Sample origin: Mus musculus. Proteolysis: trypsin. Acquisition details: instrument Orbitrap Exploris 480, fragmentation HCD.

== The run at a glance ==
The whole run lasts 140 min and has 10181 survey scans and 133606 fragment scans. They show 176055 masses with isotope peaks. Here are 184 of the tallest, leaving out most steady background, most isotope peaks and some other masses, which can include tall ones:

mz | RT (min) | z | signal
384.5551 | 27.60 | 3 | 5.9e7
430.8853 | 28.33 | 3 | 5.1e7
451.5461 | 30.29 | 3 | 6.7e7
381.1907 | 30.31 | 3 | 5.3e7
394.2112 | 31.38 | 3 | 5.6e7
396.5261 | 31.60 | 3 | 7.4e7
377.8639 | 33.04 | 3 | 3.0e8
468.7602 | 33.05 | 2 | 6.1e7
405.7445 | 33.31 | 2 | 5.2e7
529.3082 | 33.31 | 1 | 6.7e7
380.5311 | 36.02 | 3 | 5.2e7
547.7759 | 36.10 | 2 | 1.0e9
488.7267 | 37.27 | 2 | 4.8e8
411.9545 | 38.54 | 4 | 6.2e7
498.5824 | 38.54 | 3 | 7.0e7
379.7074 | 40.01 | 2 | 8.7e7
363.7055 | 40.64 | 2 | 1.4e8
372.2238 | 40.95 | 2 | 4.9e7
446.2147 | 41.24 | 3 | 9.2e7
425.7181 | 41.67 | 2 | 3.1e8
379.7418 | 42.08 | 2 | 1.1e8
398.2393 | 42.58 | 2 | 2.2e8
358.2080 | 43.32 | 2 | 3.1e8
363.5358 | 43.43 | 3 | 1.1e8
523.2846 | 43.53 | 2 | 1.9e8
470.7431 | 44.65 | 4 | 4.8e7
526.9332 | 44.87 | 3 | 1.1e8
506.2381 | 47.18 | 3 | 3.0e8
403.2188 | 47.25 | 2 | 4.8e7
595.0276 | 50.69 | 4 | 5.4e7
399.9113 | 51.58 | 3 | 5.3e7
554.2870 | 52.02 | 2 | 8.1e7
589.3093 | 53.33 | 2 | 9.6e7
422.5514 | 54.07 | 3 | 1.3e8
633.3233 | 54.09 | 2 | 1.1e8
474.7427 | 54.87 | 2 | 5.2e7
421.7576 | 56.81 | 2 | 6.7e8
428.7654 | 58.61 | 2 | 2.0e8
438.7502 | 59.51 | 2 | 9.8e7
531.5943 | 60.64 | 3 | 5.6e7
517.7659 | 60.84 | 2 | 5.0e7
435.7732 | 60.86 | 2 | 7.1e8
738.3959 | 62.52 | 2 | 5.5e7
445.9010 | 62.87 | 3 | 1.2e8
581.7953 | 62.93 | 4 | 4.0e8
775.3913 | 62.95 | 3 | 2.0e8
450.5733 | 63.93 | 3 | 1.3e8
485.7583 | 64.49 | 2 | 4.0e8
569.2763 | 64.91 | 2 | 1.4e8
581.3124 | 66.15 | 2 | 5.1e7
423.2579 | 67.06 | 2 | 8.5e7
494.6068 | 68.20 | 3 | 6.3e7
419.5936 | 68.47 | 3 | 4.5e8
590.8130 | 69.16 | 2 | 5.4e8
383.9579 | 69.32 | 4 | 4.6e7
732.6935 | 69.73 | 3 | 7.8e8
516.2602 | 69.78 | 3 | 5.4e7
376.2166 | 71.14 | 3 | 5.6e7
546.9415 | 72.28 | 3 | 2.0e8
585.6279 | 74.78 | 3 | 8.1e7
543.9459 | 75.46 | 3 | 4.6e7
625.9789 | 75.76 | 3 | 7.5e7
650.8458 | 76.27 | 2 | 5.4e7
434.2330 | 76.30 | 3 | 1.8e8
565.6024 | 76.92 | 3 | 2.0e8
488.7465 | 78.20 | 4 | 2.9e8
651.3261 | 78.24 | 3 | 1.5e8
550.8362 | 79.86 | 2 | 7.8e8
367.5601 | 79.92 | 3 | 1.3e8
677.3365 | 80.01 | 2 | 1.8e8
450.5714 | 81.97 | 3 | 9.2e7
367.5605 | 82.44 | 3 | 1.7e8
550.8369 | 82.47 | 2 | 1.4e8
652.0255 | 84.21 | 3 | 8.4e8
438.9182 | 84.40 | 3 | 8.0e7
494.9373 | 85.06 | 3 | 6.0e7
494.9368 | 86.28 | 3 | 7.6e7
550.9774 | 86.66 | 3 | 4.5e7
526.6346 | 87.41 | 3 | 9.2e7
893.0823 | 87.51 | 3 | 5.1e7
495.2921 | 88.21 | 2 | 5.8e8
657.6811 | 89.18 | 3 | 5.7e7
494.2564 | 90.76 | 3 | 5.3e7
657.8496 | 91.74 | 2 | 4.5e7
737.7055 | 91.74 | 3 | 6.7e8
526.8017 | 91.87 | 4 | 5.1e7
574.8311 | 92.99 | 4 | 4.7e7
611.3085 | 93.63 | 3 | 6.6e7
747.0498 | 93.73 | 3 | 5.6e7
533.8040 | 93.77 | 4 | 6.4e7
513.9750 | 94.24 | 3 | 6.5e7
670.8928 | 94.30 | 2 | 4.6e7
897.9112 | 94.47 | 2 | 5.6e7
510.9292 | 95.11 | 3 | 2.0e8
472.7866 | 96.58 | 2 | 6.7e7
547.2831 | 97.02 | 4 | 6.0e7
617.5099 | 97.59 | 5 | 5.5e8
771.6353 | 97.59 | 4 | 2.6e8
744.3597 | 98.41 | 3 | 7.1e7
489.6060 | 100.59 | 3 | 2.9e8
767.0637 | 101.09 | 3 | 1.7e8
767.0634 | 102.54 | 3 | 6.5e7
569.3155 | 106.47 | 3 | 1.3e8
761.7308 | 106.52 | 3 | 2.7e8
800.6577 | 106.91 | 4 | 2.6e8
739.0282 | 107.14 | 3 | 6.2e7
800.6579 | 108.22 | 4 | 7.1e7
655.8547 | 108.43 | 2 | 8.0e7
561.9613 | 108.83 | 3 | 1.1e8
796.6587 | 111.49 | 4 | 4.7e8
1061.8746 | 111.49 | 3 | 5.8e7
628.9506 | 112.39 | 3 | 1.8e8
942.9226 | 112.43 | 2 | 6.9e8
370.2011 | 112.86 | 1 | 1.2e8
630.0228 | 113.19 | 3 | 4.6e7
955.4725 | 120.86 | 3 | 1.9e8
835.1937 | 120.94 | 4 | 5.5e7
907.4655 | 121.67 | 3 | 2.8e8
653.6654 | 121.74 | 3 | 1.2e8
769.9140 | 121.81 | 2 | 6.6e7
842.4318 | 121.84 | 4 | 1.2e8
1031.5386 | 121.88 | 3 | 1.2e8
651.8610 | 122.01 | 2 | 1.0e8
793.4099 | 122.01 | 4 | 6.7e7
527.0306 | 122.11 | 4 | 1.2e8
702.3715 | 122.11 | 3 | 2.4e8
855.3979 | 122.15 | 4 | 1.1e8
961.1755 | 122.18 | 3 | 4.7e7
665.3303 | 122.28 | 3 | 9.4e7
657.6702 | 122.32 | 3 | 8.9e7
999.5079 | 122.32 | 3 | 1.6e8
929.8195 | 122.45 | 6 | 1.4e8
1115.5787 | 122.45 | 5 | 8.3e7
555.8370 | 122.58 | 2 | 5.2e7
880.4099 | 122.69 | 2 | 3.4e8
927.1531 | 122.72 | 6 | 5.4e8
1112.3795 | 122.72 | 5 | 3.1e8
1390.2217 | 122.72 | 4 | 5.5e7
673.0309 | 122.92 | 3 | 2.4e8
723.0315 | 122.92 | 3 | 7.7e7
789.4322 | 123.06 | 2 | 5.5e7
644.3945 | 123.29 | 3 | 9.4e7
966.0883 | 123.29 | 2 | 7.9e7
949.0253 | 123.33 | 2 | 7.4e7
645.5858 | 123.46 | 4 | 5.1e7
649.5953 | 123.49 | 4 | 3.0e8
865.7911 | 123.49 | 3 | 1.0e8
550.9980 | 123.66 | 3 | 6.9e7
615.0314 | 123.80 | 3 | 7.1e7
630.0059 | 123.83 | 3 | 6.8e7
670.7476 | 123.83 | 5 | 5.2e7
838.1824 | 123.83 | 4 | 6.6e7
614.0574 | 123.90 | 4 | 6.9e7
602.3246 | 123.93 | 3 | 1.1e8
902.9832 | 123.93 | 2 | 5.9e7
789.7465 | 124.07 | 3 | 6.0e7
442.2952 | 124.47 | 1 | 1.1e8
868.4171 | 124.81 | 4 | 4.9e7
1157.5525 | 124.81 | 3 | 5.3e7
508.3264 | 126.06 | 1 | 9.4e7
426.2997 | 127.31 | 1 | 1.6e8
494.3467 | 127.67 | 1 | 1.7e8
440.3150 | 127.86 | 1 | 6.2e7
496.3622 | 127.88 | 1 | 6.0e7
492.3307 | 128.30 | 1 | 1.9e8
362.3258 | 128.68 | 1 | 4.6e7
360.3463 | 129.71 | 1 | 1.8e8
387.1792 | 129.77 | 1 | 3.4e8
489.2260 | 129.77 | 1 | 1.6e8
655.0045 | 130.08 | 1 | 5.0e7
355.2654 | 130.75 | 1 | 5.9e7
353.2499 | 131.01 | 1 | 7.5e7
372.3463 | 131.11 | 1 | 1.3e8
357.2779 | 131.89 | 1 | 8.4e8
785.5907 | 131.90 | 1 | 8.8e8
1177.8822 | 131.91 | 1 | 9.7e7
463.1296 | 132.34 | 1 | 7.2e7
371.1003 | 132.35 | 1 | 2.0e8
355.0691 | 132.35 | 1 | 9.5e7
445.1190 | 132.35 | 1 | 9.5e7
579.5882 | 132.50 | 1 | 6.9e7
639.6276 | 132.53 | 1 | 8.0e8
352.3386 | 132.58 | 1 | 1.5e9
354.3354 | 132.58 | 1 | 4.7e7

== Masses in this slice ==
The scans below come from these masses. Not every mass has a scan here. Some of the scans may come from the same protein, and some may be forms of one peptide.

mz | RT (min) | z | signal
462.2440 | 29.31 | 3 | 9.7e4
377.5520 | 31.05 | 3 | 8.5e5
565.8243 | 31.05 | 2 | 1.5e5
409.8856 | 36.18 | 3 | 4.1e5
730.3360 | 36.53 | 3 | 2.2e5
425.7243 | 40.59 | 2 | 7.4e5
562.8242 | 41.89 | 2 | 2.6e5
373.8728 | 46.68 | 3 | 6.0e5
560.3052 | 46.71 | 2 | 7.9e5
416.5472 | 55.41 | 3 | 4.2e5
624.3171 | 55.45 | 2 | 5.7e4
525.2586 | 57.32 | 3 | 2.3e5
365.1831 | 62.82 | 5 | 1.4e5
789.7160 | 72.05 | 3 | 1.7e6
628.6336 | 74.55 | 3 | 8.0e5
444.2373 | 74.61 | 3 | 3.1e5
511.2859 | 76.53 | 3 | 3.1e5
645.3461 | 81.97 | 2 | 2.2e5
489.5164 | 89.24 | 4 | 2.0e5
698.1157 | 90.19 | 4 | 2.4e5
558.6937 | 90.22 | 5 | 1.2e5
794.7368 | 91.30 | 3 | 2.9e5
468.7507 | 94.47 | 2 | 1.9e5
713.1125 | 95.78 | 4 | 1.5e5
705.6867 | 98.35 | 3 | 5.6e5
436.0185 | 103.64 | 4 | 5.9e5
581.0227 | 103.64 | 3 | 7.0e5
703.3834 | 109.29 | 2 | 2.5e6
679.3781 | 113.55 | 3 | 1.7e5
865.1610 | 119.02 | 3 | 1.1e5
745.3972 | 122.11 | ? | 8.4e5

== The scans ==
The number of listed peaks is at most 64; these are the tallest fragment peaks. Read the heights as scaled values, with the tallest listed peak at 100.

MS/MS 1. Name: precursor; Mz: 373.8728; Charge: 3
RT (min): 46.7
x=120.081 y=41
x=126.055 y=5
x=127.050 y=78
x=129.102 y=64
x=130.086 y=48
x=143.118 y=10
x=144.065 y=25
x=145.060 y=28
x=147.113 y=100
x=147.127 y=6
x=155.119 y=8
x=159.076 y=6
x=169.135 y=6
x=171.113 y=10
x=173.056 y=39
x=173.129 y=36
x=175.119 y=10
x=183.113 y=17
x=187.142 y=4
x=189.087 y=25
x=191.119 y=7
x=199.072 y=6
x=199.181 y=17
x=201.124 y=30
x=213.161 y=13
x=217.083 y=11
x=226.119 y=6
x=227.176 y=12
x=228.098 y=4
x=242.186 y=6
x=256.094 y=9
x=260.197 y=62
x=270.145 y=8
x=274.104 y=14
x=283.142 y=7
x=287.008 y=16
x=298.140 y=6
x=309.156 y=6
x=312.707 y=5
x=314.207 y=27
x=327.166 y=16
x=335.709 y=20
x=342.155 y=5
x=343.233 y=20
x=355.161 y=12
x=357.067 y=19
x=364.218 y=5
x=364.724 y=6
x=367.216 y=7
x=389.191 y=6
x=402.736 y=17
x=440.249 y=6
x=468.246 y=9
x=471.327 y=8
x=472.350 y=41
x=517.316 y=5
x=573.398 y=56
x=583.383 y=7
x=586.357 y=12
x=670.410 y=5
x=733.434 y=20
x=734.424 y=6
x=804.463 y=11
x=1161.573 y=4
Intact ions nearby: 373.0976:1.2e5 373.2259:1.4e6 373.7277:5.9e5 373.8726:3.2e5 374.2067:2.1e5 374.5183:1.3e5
Peaks accounted for: y1+ at 147.11 | y3+ at 343.23 | y4+ at 471.33 | y5+ at 586.36 | y6+ at 733.43 | y6++ at 367.22 | y7+ at 804.46 | y7++ at 402.74 | b2+ at 217.08 | b7++ at 389.19 | y1-H2O+ at 129.10 | y1-NH3+ at 130.09 | b2-H2O+ at 199.07 | b3-H2O+ at 298.14 | a2+ at 189.09 | int DKPV at 440.25 | F immonium at 120.08
Proposed peptide: DTVAFDKPVK, firm
From: Peroxisomal N(1)-acetyl-spermine/spermidine oxidase (Paox, Q8C0L6)

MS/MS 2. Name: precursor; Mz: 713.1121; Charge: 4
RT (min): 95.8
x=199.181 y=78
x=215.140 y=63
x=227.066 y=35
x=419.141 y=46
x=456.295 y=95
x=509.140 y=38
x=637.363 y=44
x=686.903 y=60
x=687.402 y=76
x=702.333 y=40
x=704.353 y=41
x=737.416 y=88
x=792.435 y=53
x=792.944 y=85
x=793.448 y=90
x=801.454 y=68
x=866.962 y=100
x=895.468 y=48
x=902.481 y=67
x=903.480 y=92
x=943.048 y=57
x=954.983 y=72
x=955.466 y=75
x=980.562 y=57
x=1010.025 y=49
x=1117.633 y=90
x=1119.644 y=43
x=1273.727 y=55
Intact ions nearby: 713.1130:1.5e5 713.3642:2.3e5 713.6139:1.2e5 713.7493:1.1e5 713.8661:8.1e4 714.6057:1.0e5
Peaks accounted for: y8+ at 980.56 | y9+ at 1117.63 | y11+ at 1273.73 | y11++ at 637.36 | y12++ at 686.90 | y13++ at 737.42 | y14++ at 801.45 | y15++ at 866.96 | y16++ at 902.48 | y18++ at 1010.03 | b7+ at 702.33 | y14-H2O++ at 792.44 | y14-NH3++ at 792.94 | int IT at 215.14 | int TSDD at 419.14 | y12++ 13C at 687.40 | y14-NH3++ 13C at 793.45
Proposed peptide: VAITSDDESQAMQTVGVHSIVQQLHR, good
From: Ribosomal protein S6 kinase alpha-3 (Rps6ka3, P18654)

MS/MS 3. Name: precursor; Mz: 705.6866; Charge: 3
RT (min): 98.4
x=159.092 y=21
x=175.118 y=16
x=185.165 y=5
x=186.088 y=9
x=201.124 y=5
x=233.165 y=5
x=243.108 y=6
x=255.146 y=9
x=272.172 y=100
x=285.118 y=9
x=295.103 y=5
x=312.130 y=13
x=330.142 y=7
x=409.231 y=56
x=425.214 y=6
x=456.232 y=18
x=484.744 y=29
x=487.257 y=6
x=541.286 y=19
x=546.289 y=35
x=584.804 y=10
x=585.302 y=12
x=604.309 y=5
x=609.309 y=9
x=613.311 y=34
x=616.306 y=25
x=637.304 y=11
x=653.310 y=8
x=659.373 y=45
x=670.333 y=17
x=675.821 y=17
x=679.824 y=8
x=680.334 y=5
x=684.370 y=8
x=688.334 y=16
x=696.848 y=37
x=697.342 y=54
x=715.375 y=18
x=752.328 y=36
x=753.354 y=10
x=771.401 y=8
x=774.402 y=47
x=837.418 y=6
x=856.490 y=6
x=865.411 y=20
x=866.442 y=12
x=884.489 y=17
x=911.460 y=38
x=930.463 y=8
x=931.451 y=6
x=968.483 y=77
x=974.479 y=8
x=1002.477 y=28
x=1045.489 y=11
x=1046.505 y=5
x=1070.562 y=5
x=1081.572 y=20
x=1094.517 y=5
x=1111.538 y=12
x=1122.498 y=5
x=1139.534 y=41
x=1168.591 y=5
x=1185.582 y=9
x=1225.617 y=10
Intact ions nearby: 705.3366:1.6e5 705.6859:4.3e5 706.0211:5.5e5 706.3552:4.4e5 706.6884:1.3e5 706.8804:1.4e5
Peaks accounted for: y2+ at 272.17 | y4+ at 487.26 | y5+ at 616.31 | y6+ at 715.38 | y8+ at 930.46 | y9+ at 1045.49 | b5+ at 585.30 | b6+ at 684.37 | b7+ at 771.40 | b8+ at 884.49 | b9+ at 1070.56 | b10+ at 1185.58 | y2-NH3+ at 255.15 | a8+ at 856.49 | W immonium at 159.09
Proposed peptide: EADRLVSLWDSQVEQSRP, firm
From: Peroxisomal N(1)-acetyl-spermine/spermidine oxidase (Paox, Q8C0L6)

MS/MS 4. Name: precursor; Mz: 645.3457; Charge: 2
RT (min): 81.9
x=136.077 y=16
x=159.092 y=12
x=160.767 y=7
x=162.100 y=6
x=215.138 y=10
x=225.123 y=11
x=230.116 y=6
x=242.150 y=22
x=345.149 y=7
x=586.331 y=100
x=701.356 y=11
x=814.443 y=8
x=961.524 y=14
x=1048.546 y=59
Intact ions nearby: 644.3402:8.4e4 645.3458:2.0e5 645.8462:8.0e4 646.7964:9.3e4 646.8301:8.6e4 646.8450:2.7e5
Peaks accounted for: y5+ at 586.33 | y6+ at 701.36 | y7+ at 814.44 | y9+ at 1048.55 | b2+ at 242.15 | b2-NH3+ at 225.12
Proposed peptide: LQSFLDPNVTR, firm
From: Formin-like protein 3 (Fmnl3, Q6ZPF4)

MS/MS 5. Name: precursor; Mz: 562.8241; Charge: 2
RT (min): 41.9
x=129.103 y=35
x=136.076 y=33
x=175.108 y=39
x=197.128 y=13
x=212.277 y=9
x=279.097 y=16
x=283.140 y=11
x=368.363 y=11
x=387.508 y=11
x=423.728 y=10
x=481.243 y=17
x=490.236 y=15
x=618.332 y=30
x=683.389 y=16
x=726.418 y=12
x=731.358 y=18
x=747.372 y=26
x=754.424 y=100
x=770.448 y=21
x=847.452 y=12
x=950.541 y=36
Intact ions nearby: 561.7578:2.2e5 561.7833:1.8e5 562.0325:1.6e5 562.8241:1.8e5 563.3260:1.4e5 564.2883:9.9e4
Peaks accounted for: b7+ at 754.42 | b9+ at 950.54 | a7+ at 726.42
Proposed peptide: KEIPSQAVPR, tentative
From: Centrobin (Cntrob, Q8CB62), if the peptide is right

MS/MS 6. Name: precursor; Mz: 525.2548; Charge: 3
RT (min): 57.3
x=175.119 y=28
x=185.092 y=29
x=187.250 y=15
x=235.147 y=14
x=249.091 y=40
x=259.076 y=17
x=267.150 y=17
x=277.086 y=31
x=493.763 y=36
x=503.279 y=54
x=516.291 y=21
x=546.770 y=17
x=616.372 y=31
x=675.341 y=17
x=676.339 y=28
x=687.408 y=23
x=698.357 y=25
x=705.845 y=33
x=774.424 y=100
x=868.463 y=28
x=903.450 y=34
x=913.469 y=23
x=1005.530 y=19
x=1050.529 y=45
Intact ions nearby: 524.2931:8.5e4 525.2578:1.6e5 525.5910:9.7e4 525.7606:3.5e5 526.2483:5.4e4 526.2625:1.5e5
Peaks accounted for: y1+ at 175.12 | y6+ at 698.36 | y8+ at 868.46 | y9+ at 1005.53 | y13++ at 705.85
Proposed peptide: YGFNSHGLSAVEHR, good
From: Dihydroorotate dehydrogenase (quinone), mitochondrial (Dhodh, O35435)

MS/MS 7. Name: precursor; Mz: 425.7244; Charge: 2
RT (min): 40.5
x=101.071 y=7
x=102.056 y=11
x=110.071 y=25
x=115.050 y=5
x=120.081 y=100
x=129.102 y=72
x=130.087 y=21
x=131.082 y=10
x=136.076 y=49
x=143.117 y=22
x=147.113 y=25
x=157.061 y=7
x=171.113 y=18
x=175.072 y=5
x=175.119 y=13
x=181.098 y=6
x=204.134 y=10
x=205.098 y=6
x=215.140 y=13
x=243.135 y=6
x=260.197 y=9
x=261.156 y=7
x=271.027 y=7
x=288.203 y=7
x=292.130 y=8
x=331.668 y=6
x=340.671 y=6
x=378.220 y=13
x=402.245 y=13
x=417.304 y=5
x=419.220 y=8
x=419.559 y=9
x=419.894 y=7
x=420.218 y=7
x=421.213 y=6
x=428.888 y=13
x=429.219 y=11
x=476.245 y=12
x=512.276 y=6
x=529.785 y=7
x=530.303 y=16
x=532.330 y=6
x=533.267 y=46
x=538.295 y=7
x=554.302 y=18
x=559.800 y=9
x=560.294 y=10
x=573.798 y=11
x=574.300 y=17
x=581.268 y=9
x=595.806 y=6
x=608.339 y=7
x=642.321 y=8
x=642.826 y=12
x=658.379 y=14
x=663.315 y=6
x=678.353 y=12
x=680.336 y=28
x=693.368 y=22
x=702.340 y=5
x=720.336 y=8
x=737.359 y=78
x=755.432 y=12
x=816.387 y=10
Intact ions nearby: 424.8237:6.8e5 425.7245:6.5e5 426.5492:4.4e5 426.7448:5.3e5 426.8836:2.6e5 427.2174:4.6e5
Peaks accounted for: y1+ at 147.11 | y2+ at 261.16 | y5+ at 533.27 | y6+ at 680.34 | y6++ at 340.67 | y7+ at 737.36 | b2+ at 171.11 | b5+ at 476.25 | y1-H2O+ at 129.10 | y1-NH3+ at 130.09 | y6-NH3+ at 663.32 | y6-H2O++ at 331.67 | y7-NH3+ at 720.34 | a2+ at 143.12 | F immonium at 120.08
Proposed peptide: LGFGTNNK, firm
From: Peroxisomal N(1)-acetyl-spermine/spermidine oxidase (Paox, Q8C0L6)

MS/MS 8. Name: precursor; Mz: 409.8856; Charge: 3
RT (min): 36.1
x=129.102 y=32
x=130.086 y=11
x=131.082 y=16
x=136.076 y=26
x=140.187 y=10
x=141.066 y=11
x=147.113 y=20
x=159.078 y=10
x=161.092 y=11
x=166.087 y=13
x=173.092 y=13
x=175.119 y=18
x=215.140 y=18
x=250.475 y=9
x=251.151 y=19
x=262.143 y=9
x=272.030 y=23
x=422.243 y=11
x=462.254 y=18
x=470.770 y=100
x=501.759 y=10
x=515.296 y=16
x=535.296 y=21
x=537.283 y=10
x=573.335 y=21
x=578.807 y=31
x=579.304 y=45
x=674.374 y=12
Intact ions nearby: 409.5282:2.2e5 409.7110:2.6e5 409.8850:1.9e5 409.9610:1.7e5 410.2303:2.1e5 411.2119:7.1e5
Peaks accounted for: y1+ at 175.12 | y5+ at 573.34 | y7++ at 422.24 | y8++ at 470.77 | y9++ at 535.30 | y10++ at 578.81 | b2+ at 159.08 | y8-NH3++ at 462.25 | b2-H2O+ at 141.07 | a2+ at 131.08 | y10++ 13C at 579.30
Proposed peptide: ASEPNRVELGR, firm
From: Vacuolar protein sorting-associated protein 18 homolog (Vps18, Q8R307)

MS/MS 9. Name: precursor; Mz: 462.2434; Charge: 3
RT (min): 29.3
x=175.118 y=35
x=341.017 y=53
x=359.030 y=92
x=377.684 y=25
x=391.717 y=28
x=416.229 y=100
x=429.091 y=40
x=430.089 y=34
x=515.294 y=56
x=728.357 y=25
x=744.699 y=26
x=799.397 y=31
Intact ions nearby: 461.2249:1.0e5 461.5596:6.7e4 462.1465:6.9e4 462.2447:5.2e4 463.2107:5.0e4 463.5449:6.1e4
Peaks accounted for: y1+ at 175.12 | y4+ at 416.23 | y5+ at 515.29 | b8+ at 728.36 | b9+ at 799.40
Proposed peptide: AKEAEAGAAAVGPSR, good
From: Vacuolar protein sorting-associated protein 18 homolog (Vps18, Q8R307)

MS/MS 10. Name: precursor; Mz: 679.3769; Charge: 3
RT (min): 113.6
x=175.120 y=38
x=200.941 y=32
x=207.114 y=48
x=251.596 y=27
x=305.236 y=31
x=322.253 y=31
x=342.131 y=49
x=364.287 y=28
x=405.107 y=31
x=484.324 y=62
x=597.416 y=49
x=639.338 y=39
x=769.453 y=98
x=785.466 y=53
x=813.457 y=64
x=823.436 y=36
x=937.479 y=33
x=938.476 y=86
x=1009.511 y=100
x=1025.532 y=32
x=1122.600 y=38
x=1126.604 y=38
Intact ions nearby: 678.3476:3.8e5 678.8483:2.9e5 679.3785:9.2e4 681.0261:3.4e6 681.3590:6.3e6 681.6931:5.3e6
Peaks accounted for: y1+ at 175.12 | y4+ at 484.32 | y5+ at 597.42 | y7+ at 769.45 | y10+ at 1126.60 | b7+ at 813.46 | b9+ at 1025.53 | a7+ at 785.47 | int PDE at 342.13
Proposed peptide: RNQLSTLPDELGDLPLVR, good
From: Leucine-rich repeat and calponin homology domain-containing protein 4 (Lrch4, Q921G6)

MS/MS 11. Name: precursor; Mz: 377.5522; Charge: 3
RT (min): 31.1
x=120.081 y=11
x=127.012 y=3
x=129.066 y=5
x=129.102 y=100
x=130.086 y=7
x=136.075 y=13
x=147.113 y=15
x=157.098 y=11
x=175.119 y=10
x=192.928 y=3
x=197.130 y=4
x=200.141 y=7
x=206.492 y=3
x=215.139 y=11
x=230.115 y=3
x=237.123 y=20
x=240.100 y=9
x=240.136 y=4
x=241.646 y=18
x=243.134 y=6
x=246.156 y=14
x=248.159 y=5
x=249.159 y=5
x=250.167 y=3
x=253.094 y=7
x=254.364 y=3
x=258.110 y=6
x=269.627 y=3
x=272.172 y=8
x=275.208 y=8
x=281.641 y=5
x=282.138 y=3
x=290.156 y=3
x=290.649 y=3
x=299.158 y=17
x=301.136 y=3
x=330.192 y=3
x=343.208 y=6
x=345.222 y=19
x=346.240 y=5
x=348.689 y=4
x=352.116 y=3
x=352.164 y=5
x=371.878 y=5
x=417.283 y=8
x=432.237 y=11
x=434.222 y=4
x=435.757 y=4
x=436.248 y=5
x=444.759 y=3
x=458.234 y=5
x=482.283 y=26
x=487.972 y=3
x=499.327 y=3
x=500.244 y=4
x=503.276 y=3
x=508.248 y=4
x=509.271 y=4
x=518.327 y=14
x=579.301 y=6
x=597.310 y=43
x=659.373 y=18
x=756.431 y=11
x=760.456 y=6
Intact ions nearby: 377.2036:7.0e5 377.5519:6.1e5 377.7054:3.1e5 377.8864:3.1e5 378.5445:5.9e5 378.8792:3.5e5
Peaks accounted for: y1+ at 147.11 | y2+ at 275.21 | y3+ at 346.24 | y4+ at 417.28 | y5+ at 518.33 | y7+ at 760.46 | y8++ at 444.76 | b2+ at 243.13 | b4+ at 500.24 | y1-H2O+ at 129.10 | y1-NH3+ at 130.09 | y8-H2O++ at 435.76 | y8-NH3++ at 436.25 | a2+ at 215.14 | precursor-NH3+++ at 371.88
Proposed peptide: IEQELTAAKK, firm
From: Charged multivesicular body protein 4b (Chmp4b, Q9D8B3)

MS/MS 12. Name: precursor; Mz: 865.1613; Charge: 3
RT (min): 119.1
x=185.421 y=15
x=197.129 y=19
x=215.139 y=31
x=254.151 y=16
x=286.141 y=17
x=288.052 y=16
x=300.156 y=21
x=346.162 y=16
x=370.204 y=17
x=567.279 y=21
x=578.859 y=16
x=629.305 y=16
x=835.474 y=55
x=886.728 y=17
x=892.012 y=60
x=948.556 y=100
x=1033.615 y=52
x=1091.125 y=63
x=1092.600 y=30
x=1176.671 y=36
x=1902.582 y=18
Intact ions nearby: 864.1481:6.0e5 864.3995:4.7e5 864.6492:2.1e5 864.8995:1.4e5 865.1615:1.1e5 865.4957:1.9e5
Peaks accounted for: y16++ at 835.47 | y17++ at 892.01 | y18++ at 948.56 | y20++ at 1033.62 | y21++ at 1091.13 | b3+ at 300.16 | b6-H2O+ at 567.28 | a2+ at 215.14 | int PV at 197.13 | int PVG at 254.15 | int GID at 286.14
Proposed peptide: ELGIDGLIITNTTVSRPVGLQGALR, good
From: Dihydroorotate dehydrogenase (quinone), mitochondrial (Dhodh, O35435)

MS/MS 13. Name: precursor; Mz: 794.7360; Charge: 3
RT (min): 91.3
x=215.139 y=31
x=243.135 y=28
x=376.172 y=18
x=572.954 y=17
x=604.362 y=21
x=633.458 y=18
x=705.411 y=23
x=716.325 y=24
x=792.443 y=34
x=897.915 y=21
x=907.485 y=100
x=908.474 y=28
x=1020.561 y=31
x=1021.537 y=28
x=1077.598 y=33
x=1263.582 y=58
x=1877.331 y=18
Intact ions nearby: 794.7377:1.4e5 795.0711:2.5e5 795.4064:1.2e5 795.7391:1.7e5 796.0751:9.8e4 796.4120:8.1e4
Peaks accounted for: y6+ at 604.36 | y7+ at 705.41 | y8+ at 792.44 | y9+ at 907.49 | y10+ at 1020.56 | b2+ at 243.14 | b11+ at 1263.58 | a2+ at 215.14
Proposed peptide: LEGIDKYEDAEVLDSTSTGIVK, good
From: WD repeat-containing protein 44 (Wdr44, Q6NVE8)

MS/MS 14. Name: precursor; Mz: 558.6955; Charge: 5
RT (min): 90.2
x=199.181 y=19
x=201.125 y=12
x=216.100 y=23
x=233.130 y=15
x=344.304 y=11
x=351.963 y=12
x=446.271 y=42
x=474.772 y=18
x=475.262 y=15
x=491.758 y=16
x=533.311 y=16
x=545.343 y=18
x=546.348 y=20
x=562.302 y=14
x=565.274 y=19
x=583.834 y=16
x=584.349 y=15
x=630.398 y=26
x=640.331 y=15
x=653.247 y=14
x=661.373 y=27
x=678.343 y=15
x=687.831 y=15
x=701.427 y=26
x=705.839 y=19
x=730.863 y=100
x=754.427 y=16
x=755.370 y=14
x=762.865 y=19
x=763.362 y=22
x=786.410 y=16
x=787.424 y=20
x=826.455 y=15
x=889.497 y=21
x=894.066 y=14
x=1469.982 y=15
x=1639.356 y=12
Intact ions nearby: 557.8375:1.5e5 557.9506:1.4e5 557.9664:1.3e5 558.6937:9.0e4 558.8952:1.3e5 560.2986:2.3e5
Peaks accounted for: y4+ at 446.27 | y6+ at 630.40 | y7+ at 701.43 | y10++ at 533.31 | y11++ at 583.83 | b12++ at 705.84 | b13++ at 762.87 | y9-H2O++ at 474.77 | y9-NH3++ at 475.26 | a2+ at 233.13 | b13++ 13C at 763.36
Proposed peptide: LM[Oxidation]DLLDRHVEDGNVTVQHAALSALR, good
From: Rap1 GTPase-GDP dissociation stimulator 1 (Rap1gds1, E9Q912)

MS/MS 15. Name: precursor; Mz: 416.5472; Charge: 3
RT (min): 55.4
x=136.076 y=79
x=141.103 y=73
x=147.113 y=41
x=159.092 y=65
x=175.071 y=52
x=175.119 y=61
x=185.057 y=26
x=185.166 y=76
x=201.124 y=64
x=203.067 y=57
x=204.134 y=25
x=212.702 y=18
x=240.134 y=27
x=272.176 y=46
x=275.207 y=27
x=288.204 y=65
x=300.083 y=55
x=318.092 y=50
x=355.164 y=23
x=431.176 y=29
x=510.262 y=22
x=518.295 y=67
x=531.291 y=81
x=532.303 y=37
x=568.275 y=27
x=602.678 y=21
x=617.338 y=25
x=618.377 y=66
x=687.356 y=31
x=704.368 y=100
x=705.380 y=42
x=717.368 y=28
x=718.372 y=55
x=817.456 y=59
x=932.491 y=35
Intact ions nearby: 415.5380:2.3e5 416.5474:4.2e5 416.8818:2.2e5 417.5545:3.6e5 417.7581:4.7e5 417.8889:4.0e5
Peaks accounted for: y1+ at 147.11 | y2+ at 275.21 | y4+ at 518.30 | y5+ at 704.37 | y6+ at 817.46 | y7+ at 932.49 | y8++ at 510.26 | b4+ at 431.18 | y5-NH3+ at 687.36 | a2+ at 201.12 | int DSD-H2O at 300.08 | int DSD at 318.09 | W immonium at 159.09
Proposed peptide: IDSDLWNEKK, firm
From: Interferon-gamma-inducible GTPase 10 (Gm12250, Q0GUM3)

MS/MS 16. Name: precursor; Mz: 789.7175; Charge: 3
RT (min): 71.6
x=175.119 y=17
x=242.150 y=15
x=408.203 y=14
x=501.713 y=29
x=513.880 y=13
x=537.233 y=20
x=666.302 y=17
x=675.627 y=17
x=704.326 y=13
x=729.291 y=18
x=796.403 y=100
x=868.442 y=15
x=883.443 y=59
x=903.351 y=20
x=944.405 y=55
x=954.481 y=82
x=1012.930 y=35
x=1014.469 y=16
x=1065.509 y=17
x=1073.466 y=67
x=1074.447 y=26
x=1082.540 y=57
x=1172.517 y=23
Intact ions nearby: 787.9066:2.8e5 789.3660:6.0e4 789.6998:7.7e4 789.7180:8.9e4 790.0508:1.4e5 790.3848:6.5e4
Peaks accounted for: -
Proposed peptide: none found

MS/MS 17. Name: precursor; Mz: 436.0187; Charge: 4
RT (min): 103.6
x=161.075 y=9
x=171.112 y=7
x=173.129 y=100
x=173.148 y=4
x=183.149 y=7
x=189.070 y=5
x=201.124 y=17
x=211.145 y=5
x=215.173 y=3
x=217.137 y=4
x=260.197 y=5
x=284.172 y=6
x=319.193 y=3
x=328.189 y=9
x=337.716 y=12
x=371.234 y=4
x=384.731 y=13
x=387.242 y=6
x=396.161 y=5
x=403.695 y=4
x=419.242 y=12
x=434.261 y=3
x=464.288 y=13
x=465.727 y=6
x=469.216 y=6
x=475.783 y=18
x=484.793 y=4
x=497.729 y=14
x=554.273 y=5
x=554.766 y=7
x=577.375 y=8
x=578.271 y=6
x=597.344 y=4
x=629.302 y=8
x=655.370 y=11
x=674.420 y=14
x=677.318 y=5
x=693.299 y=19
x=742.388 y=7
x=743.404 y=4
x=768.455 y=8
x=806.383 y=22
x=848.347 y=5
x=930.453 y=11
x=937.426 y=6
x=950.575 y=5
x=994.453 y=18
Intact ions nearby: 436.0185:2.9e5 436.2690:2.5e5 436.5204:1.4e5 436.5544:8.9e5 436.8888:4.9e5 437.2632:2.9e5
Peaks accounted for: y2+ at 260.20 | y4+ at 464.29 | y5+ at 577.38 | y6+ at 674.42 | y6++ at 337.72 | b2+ at 211.15 | b4+ at 419.24 | b6+ at 655.37 | b6++ at 328.19 | b7+ at 768.46 | b7++ at 384.73 | b8++ at 434.26 | b9++ at 484.79 | b9-H2O++ at 475.78 | a2+ at 183.15
Proposed peptide: LPAHHVIVTVPLGFLK, firm
From: Peroxisomal N(1)-acetyl-spermine/spermidine oxidase (Paox, Q8C0L6)

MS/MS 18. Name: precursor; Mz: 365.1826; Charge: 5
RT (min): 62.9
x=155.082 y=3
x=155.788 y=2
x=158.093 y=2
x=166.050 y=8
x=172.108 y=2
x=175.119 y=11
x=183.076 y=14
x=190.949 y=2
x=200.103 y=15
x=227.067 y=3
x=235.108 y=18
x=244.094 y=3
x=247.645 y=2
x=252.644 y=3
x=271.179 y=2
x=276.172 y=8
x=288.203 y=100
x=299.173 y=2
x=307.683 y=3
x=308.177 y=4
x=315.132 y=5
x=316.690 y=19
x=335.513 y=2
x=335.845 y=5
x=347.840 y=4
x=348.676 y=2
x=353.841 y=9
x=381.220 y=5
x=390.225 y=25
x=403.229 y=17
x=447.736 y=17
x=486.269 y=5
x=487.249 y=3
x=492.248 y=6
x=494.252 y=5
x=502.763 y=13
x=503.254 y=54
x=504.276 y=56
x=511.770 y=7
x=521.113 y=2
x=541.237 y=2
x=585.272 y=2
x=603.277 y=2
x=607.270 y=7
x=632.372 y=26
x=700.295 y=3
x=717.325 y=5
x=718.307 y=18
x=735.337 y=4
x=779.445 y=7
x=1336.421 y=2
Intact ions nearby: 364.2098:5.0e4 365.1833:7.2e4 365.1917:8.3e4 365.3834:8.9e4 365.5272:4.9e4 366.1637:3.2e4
Peaks accounted for: -
Proposed peptide: unassigned

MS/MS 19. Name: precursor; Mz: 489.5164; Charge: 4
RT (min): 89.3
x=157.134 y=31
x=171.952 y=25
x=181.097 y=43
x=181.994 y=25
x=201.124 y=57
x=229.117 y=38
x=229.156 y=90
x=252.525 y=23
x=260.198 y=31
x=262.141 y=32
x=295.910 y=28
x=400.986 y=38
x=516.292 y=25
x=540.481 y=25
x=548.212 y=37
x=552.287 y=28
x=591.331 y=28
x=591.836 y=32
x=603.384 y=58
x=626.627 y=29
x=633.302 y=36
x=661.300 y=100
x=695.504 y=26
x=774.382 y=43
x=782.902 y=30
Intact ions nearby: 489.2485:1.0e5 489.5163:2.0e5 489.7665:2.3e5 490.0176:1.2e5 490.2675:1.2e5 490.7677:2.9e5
Peaks accounted for: y5+ at 603.38 | y10++ at 591.33 | b4+ at 548.21 | b5+ at 661.30 | b6+ at 774.38 | y2-NH3+ at 229.16 | a5+ at 633.30 | y10++ 13C at 591.84
Proposed peptide: M[Oxidation]ERDILVEVNHPFIVK, good
From: Ribosomal protein S6 kinase alpha-3 (Rps6ka3, P18654) (or a close relative)

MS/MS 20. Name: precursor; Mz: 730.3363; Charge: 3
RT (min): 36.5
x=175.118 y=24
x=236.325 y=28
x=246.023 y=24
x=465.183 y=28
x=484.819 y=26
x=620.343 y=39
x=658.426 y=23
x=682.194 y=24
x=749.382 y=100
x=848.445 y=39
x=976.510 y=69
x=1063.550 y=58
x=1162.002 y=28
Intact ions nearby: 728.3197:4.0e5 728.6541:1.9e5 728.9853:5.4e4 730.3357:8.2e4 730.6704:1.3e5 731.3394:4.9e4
Peaks accounted for: y1+ at 175.12 | y5+ at 620.34 | y6+ at 749.38 | y7+ at 848.45 | y9+ at 976.51 | y10+ at 1063.55
Proposed peptide: GIGHEESESAESGAVETTKDR, good
From: Interferon-gamma-inducible GTPase 10 (Gm12250, Q0GUM3)

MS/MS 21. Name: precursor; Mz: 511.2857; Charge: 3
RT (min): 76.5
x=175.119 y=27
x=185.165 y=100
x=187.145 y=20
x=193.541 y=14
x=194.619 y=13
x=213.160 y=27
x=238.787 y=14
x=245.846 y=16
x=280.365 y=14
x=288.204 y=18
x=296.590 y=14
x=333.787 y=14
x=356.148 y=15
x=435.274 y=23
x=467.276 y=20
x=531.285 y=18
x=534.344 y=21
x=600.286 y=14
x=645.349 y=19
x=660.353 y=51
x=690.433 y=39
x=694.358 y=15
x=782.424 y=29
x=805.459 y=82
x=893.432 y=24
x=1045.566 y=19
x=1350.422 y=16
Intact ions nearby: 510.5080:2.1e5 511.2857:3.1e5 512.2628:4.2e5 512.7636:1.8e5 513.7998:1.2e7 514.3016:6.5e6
Peaks accounted for: y1+ at 175.12 | y2+ at 288.20 | y3+ at 435.27 | y4+ at 534.34 | y6+ at 690.43 | y7+ at 805.46 | y8++ at 467.28 | y12++ at 660.35 | b2+ at 213.16 | y9-NH3+ at 1045.57 | a2+ at 185.17
Proposed peptide: VIAADEKDGVVFIR, firm
From: Dermatan-sulfate epimerase (Dse, Q8BLI4)

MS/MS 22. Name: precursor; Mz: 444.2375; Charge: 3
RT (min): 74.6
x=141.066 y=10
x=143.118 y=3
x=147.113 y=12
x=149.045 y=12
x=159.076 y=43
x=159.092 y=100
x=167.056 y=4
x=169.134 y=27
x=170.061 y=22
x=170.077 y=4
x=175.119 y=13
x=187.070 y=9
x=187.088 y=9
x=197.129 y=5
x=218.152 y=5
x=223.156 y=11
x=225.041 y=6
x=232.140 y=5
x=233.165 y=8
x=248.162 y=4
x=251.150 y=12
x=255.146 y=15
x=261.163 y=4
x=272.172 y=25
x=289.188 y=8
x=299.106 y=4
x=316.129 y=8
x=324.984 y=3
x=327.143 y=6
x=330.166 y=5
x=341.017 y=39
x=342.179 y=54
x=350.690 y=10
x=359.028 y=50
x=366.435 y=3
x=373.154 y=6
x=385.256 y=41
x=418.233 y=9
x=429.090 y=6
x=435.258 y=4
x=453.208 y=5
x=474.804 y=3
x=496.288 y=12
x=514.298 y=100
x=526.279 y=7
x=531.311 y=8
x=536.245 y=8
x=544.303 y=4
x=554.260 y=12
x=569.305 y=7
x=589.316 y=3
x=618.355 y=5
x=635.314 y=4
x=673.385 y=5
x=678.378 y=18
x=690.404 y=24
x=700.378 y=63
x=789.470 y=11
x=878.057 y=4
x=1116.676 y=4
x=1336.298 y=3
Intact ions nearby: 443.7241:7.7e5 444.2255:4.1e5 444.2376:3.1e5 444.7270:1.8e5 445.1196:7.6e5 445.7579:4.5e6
Peaks accounted for: y1+ at 147.11 | y2+ at 218.15 | y3+ at 289.19 | y4+ at 418.23 | y5+ at 531.31 | y6+ at 678.38 | b2+ at 251.15 | b4+ at 453.21 | b5+ at 554.26 | b5-H2O+ at 536.25 | b6-H2O+ at 635.31 | a2+ at 223.16
Proposed peptide: HISDTVFLEAAK, good
From: NAD-dependent malic enzyme, mitochondrial (Me2, Q99KE1)
Apparently also in the isolation window: DAWEIPR, charge 2, m/z 443.72; its peaks: y1+ at 175.12 | b2+ at 187.07 | y2+ at 272.17 | b3+ at 373.15 | y3+ at 385.26 | y4+ at 514.30 | y5+ at 700.38

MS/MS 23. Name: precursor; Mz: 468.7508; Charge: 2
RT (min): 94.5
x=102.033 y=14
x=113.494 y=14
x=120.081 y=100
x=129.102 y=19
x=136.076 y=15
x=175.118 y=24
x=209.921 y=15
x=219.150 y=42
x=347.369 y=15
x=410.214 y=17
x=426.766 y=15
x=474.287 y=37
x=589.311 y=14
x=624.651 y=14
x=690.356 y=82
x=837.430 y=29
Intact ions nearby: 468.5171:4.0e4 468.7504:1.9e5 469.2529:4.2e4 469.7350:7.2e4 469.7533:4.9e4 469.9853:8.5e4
Peaks accounted for: y1+ at 175.12 | y3+ at 474.29 | y4+ at 589.31 | y5+ at 690.36 | y6+ at 837.43 | y6-H2O++ at 410.21 | a2+ at 219.15 | F immonium at 120.08
Proposed peptide: VFTDWLR, firm
From: Integrator complex assembly factor BRAT1 (Brat1, Q8C3R1)

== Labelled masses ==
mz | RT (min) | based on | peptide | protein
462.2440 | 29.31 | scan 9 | AKEAEAGAAAVGPSR | Vps18
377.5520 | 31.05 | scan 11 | IEQELTAAKK | Chmp4b
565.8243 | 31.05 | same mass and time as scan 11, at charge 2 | IEQELTAAKK | Chmp4b
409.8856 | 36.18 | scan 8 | ASEPNRVELGR | Vps18
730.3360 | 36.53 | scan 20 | GIGHEESESAESGAVETTKDR | Gm12250
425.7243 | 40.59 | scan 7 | LGFGTNNK | Paox
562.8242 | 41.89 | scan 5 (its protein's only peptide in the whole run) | KEIPSQAVPR (uncertain) | Cntrob, if the peptide is right (rests on one peptide)
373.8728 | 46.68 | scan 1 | DTVAFDKPVK | Paox
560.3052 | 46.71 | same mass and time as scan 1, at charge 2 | DTVAFDKPVK | Paox
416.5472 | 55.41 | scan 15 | IDSDLWNEKK | Gm12250
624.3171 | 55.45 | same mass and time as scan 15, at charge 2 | IDSDLWNEKK | Gm12250
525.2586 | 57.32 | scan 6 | YGFNSHGLSAVEHR | Dhodh
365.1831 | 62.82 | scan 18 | unknown | -
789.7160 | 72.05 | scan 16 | unknown | -
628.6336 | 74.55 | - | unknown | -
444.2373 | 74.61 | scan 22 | HISDTVFLEAAK | Me2
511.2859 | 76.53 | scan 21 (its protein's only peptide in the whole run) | VIAADEKDGVVFIR | Dse (rests on one peptide)
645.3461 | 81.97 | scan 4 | LQSFLDPNVTR | Fmnl3
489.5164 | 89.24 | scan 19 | M[Oxidation]ERDILVEVNHPFIVK | Rps6ka3 (or a close relative)
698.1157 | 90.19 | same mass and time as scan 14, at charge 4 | LM[Oxidation]DLLDRHVEDGNVTVQHAALSALR | Rap1gds1
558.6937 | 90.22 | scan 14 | LM[Oxidation]DLLDRHVEDGNVTVQHAALSALR | Rap1gds1
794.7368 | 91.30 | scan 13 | LEGIDKYEDAEVLDSTSTGIVK | Wdr44
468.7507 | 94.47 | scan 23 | VFTDWLR | Brat1
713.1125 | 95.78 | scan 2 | VAITSDDESQAMQTVGVHSIVQQLHR | Rps6ka3
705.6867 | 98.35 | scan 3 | EADRLVSLWDSQVEQSRP | Paox
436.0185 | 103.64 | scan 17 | LPAHHVIVTVPLGFLK | Paox
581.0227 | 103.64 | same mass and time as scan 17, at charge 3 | LPAHHVIVTVPLGFLK | Paox
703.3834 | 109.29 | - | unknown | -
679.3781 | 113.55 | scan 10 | RNQLSTLPDELGDLPLVR | Lrch4
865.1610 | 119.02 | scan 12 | ELGIDGLIITNTTVSRPVGLQGALR | Dhodh
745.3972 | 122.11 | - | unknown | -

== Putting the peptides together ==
- Scans 1, 3, 7 and 17: 4 peptides of Peroxisomal N(1)-acetyl-spermine/spermidine oxidase (Paox, Q8C0L6). These scans cover residues 232-241, 271-286, 308-315 and 485-502 of its 504 residues.
- Scans 2 and 19: 2 peptides of Ribosomal protein S6 kinase alpha-3 (Rps6ka3, P18654). These scans cover residues 117-132 and 388-413 of its 740 residues. 1 of the peptides could also come from a close relative.
- Scans 6 and 12: 2 peptides of Dihydroorotate dehydrogenase (quinone), mitochondrial (Dhodh, O35435). These scans cover residues 146-159 and 273-297 of its 395 residues.
- Scans 8 and 9: 2 peptides of Vacuolar protein sorting-associated protein 18 homolog (Vps18, Q8R307). These scans cover residues 84-94 and 915-929 of its 973 residues.
- Scans 15 and 20: 2 peptides of Interferon-gamma-inducible GTPase 10 (Gm12250, Q0GUM3). These scans cover residues 90-110 and 184-193 of its 417 residues.